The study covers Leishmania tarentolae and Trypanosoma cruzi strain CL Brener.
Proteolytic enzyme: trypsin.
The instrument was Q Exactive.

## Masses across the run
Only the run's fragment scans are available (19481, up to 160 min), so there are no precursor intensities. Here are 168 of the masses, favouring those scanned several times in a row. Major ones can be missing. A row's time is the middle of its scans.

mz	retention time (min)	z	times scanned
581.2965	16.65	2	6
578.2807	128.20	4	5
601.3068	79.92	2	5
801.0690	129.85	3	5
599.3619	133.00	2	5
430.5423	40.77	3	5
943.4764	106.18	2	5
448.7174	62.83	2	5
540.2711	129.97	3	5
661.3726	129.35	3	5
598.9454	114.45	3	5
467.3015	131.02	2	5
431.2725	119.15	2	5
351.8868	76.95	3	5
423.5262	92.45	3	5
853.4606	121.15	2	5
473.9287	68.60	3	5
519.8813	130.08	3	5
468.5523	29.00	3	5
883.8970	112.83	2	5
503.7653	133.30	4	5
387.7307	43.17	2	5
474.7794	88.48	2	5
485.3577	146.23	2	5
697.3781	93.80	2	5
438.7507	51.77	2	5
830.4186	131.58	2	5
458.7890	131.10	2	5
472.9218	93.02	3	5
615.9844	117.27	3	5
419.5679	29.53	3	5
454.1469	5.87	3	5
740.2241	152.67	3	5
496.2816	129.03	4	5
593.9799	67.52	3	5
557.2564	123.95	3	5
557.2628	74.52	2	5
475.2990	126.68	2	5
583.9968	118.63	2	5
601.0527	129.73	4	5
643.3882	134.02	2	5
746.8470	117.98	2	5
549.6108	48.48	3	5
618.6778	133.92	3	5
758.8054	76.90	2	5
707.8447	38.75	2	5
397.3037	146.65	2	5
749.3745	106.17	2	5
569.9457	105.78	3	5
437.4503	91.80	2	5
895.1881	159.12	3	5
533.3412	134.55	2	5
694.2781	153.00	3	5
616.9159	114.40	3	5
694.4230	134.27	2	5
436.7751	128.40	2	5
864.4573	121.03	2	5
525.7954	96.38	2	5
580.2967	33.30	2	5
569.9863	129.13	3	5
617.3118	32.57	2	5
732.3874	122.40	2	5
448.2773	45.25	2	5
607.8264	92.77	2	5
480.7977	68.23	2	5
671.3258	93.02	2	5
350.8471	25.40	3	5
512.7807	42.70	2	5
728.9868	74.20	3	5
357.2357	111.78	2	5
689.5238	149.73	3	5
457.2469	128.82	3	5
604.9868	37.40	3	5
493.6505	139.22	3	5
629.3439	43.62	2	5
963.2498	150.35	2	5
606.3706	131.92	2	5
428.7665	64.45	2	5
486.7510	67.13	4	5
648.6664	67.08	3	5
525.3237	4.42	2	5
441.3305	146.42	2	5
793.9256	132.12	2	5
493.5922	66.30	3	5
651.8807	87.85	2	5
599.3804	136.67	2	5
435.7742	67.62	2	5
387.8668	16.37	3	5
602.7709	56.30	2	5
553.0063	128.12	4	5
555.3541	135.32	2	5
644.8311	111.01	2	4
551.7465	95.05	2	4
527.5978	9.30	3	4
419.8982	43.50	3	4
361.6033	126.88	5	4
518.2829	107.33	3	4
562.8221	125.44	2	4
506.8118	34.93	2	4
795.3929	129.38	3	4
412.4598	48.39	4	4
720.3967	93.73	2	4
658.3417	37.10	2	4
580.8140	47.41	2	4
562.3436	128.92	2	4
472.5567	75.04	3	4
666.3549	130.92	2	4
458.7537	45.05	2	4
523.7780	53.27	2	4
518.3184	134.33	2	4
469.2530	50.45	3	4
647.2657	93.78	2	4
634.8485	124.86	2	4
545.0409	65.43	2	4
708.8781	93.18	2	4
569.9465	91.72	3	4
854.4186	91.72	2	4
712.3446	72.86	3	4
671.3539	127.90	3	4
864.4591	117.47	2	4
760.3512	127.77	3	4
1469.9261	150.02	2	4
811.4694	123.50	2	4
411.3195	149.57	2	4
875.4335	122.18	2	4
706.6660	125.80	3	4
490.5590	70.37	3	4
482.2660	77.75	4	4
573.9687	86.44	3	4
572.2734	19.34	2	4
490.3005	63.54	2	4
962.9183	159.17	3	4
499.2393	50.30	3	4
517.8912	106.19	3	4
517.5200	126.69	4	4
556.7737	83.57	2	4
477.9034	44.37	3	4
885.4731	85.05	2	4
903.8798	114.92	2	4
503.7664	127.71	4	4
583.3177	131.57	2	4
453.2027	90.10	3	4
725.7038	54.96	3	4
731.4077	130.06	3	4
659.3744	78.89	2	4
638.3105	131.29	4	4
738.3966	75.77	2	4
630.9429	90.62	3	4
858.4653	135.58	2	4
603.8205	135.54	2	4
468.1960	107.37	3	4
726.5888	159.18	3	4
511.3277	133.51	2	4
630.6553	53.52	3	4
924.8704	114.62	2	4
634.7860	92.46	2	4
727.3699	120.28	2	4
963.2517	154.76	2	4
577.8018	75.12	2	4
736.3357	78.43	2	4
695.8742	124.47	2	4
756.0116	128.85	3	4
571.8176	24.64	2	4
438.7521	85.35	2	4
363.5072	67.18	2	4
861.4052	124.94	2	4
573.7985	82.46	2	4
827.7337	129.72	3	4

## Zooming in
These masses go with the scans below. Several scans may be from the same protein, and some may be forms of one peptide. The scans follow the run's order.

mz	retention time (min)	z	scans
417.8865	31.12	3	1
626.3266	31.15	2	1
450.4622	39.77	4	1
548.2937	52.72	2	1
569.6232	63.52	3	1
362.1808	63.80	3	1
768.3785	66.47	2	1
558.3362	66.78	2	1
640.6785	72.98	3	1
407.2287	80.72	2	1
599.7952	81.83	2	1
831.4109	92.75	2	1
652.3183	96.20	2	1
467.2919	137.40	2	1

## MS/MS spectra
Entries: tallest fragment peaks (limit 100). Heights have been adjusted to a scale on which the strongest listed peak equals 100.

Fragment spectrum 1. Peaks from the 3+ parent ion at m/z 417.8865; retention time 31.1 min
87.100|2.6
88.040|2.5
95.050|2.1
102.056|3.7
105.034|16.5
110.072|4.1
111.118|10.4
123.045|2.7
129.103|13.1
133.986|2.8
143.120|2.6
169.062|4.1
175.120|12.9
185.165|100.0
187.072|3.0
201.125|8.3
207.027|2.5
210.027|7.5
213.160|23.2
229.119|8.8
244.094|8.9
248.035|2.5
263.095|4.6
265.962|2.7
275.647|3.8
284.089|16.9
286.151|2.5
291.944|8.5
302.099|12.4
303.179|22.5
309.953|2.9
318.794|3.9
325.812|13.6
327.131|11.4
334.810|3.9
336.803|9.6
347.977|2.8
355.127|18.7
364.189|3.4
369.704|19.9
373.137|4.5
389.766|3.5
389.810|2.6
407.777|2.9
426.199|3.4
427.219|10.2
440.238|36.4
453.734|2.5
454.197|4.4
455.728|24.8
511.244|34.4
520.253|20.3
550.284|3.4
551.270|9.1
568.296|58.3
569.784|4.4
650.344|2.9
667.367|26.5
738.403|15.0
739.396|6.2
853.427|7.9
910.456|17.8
Ions assigned:
m/z 88.040: imm(D)
m/z 102.056: imm(E)
m/z 110.072: imm(H)
m/z 169.062: internal-EG-H2O
m/z 175.120: y1
m/z 185.165: a2
m/z 187.072: internal-EG
m/z 201.125: internal-VE-CO
m/z 213.160: b2
m/z 229.119: internal-VE
m/z 244.094: internal-GDA
m/z 284.089: internal-EGD-H2O
m/z 286.151: y2-NH3
m/z 302.099: internal-EGD
m/z 303.179: y2
m/z 369.704: y6²⁺
m/z 373.137: internal-EGDA
m/z 427.219: y7²⁺
m/z 440.238: y3
m/z 455.728: y8²⁺
m/z 511.244: y9-H2O²⁺
m/z 520.253: y9²⁺
m/z 550.284: y4-H2O
m/z 551.270: y4-NH3
m/z 568.296: y4
m/z 569.784: y10²⁺
m/z 650.344: y5-NH3
m/z 667.367: y5
m/z 738.403: y6
m/z 853.427: y7
m/z 910.456: y8
Sequence: LVEGDAVQHQR, 0.99
From: Uncharacterized protein (Tc00.1047053504507.10, Q4CMQ6, Trypanosoma cruzi)

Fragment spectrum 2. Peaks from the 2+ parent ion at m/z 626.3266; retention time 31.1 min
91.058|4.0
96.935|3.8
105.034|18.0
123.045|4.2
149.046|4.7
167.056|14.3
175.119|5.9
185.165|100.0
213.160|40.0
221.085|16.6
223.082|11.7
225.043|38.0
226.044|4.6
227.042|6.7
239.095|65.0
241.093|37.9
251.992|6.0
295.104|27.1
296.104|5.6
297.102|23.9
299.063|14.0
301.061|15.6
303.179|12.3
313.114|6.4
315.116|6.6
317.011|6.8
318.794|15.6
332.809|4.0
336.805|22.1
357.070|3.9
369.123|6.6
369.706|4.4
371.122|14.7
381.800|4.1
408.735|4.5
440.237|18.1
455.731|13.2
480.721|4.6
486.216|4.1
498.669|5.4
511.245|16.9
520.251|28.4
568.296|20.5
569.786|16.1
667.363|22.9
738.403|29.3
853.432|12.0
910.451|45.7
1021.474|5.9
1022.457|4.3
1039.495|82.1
The same neutral mass as scan 1, at another charge and at about the same time. The peaks in common include scan 1's y5, y6, y6²⁺, y7, y8, y8²⁺, y9²⁺ and y10²⁺.
Ions assigned:
m/z 175.119: y1
m/z 185.165: a2
m/z 213.160: b2
m/z 303.179: y2
m/z 369.706: y6²⁺
m/z 440.237: y3
m/z 455.731: y8²⁺
m/z 511.245: y9-H2O²⁺
m/z 520.251: y9²⁺
m/z 568.296: y4
m/z 569.786: y10²⁺
m/z 667.363: y5
m/z 738.403: y6
m/z 853.432: y7
m/z 910.451: y8
m/z 1039.495: y9
Sequence: LVEGDAVQHQR, 0.99
From: Uncharacterized protein (Tc00.1047053504507.10, Q4CMQ6, Trypanosoma cruzi)

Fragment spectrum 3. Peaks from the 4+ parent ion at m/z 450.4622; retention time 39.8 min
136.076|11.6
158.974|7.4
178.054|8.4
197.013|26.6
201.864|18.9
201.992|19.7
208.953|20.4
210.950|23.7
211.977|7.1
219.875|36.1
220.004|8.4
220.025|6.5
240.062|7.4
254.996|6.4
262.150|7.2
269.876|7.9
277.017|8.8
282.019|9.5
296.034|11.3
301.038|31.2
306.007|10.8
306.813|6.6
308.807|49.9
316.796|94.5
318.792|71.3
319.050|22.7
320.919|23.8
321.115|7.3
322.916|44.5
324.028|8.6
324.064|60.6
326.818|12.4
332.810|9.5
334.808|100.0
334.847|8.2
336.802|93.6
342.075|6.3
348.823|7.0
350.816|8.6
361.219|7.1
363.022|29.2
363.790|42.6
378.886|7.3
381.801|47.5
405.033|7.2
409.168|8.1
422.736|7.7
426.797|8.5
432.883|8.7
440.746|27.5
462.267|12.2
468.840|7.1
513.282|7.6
Ions assigned:
m/z 136.076: imm(Y)
m/z 262.150: y2
m/z 361.219: y3
m/z 462.267: y4
Sequence: GNHNKYMYNQSTVSR, 0.40
From: Uncharacterized protein (Tc00.1047053510529.10, Q4CW82, Trypanosoma cruzi), if the peptide is right

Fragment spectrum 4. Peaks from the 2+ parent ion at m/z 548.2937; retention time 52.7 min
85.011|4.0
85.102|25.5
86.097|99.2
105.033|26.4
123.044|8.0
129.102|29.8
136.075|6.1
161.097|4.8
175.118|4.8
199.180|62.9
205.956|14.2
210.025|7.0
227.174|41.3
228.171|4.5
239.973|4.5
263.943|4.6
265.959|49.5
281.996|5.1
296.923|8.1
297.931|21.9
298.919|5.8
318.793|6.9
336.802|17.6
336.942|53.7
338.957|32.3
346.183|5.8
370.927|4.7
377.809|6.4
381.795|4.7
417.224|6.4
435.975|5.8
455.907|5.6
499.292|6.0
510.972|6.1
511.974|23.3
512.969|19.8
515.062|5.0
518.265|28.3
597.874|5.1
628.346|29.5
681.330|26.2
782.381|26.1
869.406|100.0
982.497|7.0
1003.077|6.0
Ions assigned:
m/z 86.097: imm(L/I)
m/z 136.075: imm(Y)
m/z 175.118: y1
m/z 199.180: a2
m/z 227.174: b2
m/z 346.183: y3
m/z 417.224: y4
m/z 518.265: y5
m/z 681.330: y6
m/z 782.381: y7
m/z 869.406: y8
m/z 982.497: y9
Sequence: ILSTYTAGNR, 0.99
From: Uncharacterized protein (Tc00.1047053504507.10, Q4CMQ6, Trypanosoma cruzi)

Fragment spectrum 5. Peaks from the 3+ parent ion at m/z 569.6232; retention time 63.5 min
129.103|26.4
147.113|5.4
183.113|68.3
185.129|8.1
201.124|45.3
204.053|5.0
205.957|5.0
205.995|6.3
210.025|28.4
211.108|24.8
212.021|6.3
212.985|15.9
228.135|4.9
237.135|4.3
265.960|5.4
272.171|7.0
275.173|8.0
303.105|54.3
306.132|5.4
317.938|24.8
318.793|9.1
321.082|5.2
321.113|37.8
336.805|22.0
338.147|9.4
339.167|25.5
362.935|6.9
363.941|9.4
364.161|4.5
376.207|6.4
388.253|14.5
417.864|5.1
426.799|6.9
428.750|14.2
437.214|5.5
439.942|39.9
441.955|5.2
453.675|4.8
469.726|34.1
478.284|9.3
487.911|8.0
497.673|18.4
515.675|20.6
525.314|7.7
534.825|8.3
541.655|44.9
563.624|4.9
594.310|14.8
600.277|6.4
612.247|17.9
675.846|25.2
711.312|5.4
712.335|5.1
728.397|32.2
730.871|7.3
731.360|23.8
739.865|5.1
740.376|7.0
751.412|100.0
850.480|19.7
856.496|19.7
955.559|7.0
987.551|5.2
Ions assigned:
m/z 129.103: y1-H2O
m/z 147.113: y1
m/z 201.124: a2
m/z 211.108: b2-H2O
m/z 275.173: y3
m/z 338.147: internal-AEH
m/z 339.167: b3-H2O
m/z 364.161: internal-PEH
m/z 376.207: y7²⁺
m/z 388.253: y4
m/z 437.214: internal-AEHV
m/z 469.726: b8-H2O²⁺
m/z 525.314: y5
m/z 563.624: parent-H2O³⁺
m/z 594.310: y11²⁺
m/z 675.846: y12²⁺
m/z 730.871: y13-H2O²⁺
m/z 731.360: y13-NH3²⁺
m/z 739.865: y13²⁺
m/z 751.412: y7
m/z 850.480: y8
m/z 987.551: y9
Sequence: EVQYAEHVPEHLGAK, 0.99
From: Uncharacterized protein (Tc00.1047053510529.10, Q4CW82, Trypanosoma cruzi)

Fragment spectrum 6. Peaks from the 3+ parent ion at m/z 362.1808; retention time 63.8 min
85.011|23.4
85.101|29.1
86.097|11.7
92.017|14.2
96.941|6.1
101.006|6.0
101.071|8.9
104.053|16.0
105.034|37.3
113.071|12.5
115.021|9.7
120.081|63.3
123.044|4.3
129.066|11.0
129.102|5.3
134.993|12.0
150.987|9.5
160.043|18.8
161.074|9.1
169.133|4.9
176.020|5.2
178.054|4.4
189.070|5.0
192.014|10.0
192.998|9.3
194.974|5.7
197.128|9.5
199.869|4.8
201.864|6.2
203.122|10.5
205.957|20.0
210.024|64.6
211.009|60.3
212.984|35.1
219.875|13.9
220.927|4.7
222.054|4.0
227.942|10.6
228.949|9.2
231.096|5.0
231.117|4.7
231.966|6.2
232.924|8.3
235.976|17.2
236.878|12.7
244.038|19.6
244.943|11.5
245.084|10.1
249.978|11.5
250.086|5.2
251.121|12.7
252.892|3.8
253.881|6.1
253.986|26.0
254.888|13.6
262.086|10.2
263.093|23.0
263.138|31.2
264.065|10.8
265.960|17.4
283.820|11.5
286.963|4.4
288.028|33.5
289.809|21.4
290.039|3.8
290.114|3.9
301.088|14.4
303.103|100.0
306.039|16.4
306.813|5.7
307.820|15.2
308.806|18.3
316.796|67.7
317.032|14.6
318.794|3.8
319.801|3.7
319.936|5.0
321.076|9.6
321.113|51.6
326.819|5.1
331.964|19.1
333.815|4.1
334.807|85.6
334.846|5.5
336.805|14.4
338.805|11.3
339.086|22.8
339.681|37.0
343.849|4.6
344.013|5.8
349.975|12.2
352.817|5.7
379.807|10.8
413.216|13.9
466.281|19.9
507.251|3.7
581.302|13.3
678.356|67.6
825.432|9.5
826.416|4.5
Ions assigned:
m/z 101.071: a2
m/z 104.053: imm(M)
m/z 120.081: imm(F)
m/z 129.066: b2
m/z 339.681: y5²⁺
m/z 413.216: y6²⁺
m/z 466.281: y3
m/z 507.251: y8²⁺
m/z 581.302: y4
m/z 678.356: y5
m/z 825.432: y6
Sequence: AGMFPDKYR, 0.99
From: Uncharacterized protein (Tc00.1047053504507.10, Q4CMQ6, Trypanosoma cruzi)

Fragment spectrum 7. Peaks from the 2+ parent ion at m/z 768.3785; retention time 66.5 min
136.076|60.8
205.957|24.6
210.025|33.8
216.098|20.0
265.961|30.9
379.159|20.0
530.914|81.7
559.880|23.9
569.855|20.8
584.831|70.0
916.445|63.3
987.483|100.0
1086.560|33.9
Ions assigned:
m/z 136.076: imm(Y)
m/z 216.098: b2
m/z 379.159: b3
m/z 916.445: y7
m/z 987.483: y8
m/z 1086.560: y9
Sequence: NTYAVAYTYEGKR, 0.90
From: Uncharacterized protein (Tc00.1047053504507.10, Q4CMQ6, Trypanosoma cruzi)

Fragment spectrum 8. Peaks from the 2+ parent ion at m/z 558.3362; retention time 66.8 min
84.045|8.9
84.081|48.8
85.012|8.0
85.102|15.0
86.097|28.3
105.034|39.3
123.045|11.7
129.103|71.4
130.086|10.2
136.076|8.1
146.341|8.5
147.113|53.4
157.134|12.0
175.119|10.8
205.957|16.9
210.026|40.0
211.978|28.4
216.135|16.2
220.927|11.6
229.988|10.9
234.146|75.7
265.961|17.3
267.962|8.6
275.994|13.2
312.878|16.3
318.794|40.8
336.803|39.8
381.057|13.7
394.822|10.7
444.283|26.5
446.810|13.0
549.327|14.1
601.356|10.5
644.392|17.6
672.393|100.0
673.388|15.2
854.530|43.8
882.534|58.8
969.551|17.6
Ions assigned:
m/z 84.081: imm(K-NH3)
m/z 86.097: imm(L/I)
m/z 129.103: y1-H2O
m/z 130.086: y1-NH3
m/z 147.113: y1
m/z 216.135: y2-H2O
m/z 234.146: y2
m/z 444.283: y4
m/z 549.327: parent-H2O²⁺
m/z 601.356: b5
m/z 644.392: a6
m/z 672.393: b6
m/z 854.530: a8
m/z 882.534: b8
m/z 969.551: b9
Sequence: RILMSAPLSK, 0.60
From: 60S ribosomal protein L26, putative (Tc00.1047053510761.14, Q4DG45, Trypanosoma cruzi), if the peptide is right

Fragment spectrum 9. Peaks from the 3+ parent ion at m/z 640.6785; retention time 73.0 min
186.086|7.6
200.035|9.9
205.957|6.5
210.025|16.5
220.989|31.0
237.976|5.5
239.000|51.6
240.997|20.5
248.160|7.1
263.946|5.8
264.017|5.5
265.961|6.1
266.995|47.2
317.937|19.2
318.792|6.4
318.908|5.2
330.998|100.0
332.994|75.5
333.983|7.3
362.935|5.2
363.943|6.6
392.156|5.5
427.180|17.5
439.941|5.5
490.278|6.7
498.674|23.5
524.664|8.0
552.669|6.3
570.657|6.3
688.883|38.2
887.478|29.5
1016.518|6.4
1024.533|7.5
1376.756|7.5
Ions assigned:
m/z 186.086: b2
m/z 248.160: y2
m/z 490.278: y4
m/z 688.883: y13²⁺
m/z 887.478: y8
m/z 1016.518: b11-NH3
m/z 1024.533: y9
m/z 1376.756: y13
Sequence: ANGTTVPVGVHPSNVEITK, 0.90
From: 60S ribosomal protein L26, putative (Tc00.1047053510761.14, Q4DG45, Trypanosoma cruzi)

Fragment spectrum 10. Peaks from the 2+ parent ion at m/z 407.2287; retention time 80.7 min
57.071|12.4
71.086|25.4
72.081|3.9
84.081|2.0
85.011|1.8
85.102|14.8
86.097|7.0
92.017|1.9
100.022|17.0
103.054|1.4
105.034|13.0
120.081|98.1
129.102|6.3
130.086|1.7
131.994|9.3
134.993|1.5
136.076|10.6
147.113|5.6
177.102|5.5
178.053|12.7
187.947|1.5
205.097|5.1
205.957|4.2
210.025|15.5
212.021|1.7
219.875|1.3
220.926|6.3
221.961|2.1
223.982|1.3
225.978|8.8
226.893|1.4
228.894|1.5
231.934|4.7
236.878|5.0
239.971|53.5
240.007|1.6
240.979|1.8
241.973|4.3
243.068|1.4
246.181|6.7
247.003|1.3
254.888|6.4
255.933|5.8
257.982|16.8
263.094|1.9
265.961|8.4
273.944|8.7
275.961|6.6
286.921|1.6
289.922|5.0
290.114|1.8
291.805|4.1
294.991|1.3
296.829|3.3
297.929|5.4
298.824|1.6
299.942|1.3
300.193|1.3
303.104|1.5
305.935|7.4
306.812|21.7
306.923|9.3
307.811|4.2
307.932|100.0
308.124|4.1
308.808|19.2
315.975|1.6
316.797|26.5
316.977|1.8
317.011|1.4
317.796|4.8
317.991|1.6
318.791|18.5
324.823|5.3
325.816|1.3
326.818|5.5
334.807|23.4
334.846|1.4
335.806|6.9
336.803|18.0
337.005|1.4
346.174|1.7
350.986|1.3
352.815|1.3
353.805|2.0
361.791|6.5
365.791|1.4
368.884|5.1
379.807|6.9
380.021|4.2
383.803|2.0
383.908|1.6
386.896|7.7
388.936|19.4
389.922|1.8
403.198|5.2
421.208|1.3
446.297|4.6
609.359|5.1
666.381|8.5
Ions assigned:
m/z 72.081: imm(V)
m/z 84.081: imm(K-NH3)
m/z 86.097: imm(L/I)
m/z 120.081: imm(F)
m/z 129.102: y1-H2O
m/z 130.086: y1-NH3
m/z 136.076: imm(Y)
m/z 147.113: y1
m/z 177.102: a2
m/z 205.097: b2
m/z 246.181: y2
m/z 446.297: y4
m/z 609.359: y5
m/z 666.381: y6
Sequence: FGYSLVK, 0.98
From: Uncharacterized protein (Tc00.1047053504507.10, Q4CMQ6, Trypanosoma cruzi)

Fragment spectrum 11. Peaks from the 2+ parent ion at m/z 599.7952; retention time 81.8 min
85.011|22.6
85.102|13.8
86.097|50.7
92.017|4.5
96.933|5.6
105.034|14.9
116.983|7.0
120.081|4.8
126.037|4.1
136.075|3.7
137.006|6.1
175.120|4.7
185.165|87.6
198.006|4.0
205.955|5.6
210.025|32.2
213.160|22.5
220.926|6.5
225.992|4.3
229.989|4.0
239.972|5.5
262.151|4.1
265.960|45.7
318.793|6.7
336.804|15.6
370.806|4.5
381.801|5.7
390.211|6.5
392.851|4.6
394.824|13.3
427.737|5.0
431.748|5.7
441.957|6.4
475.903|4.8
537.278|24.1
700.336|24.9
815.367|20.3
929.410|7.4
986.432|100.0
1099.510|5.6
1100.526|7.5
Ions assigned:
m/z 86.097: imm(L/I)
m/z 120.081: imm(F)
m/z 136.075: imm(Y)
m/z 175.120: y1
m/z 185.165: a2
m/z 213.160: b2
m/z 262.151: y2
m/z 390.211: y3
m/z 537.278: y4
m/z 700.336: y5
m/z 815.367: y6
m/z 929.410: y7
m/z 986.432: y8
m/z 1099.510: y9
Sequence: VLGNDYFQSR, 0.99
From: Uncharacterized protein (Tc00.1047053504507.10, Q4CMQ6, Trypanosoma cruzi)

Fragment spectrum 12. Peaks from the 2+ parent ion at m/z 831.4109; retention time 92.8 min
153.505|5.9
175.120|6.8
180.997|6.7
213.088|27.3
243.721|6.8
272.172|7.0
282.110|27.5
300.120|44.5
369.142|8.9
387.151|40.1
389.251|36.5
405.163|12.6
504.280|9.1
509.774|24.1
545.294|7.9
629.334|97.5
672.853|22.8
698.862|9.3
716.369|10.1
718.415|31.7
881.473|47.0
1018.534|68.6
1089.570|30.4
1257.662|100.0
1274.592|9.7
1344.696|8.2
Ions assigned:
m/z 175.120: y1
m/z 213.088: b2-H2O
m/z 300.120: b3-H2O
m/z 387.151: b4-H2O
m/z 389.251: y3
m/z 405.163: b4
m/z 504.280: y4
m/z 509.774: y8²⁺
m/z 545.294: y9²⁺
m/z 629.334: y11²⁺
m/z 672.853: y12²⁺
m/z 716.369: y13²⁺
m/z 718.415: y6
m/z 881.473: y7
m/z 1018.534: y8
m/z 1089.570: y9
m/z 1257.662: y11
m/z 1344.696: y12
Sequence: (+42.01)-STSSPAAHYTIDTLR, 0.99
From: Uncharacterized protein (Tc00.1047053510529.10, Q4CW82, Trypanosoma cruzi)

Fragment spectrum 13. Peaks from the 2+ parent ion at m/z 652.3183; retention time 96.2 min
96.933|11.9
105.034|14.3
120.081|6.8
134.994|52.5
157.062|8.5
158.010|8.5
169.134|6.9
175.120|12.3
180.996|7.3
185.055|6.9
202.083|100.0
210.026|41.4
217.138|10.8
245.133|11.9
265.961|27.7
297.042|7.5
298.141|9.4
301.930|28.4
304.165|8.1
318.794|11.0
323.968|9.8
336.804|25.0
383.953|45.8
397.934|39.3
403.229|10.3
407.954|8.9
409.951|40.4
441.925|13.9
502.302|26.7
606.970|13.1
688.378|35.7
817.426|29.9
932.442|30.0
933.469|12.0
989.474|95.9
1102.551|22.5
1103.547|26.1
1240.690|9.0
Ions assigned:
m/z 175.120: y1
m/z 185.055: b2-NH3
m/z 202.083: b2
m/z 298.141: b3-NH3
m/z 304.165: y2
m/z 403.229: y3
m/z 502.302: y4
m/z 688.378: y5
m/z 817.426: y6
m/z 932.442: y7
m/z 989.474: y8
m/z 1102.551: y9
m/z 1103.547: y9 isotope
Sequence: SNLGDEWVVER, 0.99
From: Retrotransposon hot spot (RHS) protein, putative (Tc00.1047053511011.10, Q4CXF4, Trypanosoma cruzi)

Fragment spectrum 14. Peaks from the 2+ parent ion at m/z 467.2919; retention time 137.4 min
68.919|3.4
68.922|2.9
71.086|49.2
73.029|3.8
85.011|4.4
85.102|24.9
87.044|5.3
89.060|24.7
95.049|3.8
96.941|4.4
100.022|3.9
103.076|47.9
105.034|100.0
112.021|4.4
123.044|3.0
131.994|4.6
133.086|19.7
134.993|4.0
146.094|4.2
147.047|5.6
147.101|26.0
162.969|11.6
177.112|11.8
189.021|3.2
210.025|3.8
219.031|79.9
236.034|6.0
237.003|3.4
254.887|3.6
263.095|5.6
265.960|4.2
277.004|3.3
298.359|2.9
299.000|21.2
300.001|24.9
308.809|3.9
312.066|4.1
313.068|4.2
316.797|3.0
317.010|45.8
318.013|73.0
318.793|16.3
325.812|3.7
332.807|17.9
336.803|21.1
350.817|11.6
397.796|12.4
Ions assigned: -
Sequence: unidentified

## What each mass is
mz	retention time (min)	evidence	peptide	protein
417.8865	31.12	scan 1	LVEGDAVQHQR	Uncharacterized protein (Q4CMQ6)
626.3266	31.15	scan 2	LVEGDAVQHQR	Uncharacterized protein (Q4CMQ6)
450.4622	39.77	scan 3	GNHNKYMYNQSTVSR (only a guess)	Uncharacterized protein (Q4CW82), if the peptide is right
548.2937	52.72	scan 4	ILSTYTAGNR	Uncharacterized protein (Q4CMQ6)
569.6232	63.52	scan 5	EVQYAEHVPEHLGAK	Uncharacterized protein (Q4CW82)
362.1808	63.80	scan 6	AGMFPDKYR	Uncharacterized protein (Q4CMQ6)
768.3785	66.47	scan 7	NTYAVAYTYEGKR	Uncharacterized protein (Q4CMQ6)
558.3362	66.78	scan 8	RILMSAPLSK (uncertain)	60S ribosomal protein L26, putative (Q4DG45), if the peptide is right
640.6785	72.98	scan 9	ANGTTVPVGVHPSNVEITK	60S ribosomal protein L26, putative (Q4DG45)
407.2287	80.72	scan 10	FGYSLVK	Uncharacterized protein (Q4CMQ6)
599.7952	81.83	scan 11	VLGNDYFQSR	Uncharacterized protein (Q4CMQ6)
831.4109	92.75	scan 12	(+42.01)-STSSPAAHYTIDTLR	Uncharacterized protein (Q4CW82)
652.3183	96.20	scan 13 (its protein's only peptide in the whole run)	SNLGDEWVVER	Retrotransposon hot spot (RHS) protein, putative (Q4CXF4) (rests on one peptide)
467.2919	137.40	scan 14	unknown	-

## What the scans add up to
- Scans 1, 2, 4, 6, 7, 10 and 11: 6 peptides of Uncharacterized protein (Tc00.1047053504507.10, Q4CMQ6, Trypanosoma cruzi). These scans cover residues 17-25, 97-107, 148-164 and 202-224 of its 325 residues.
- Scans 5 and 12: 2 peptides of Uncharacterized protein (Tc00.1047053510529.10, Q4CW82, Trypanosoma cruzi). These scans cover residues 2-16 and 146-160 of its 311 residues. Scan 3 may belong here too.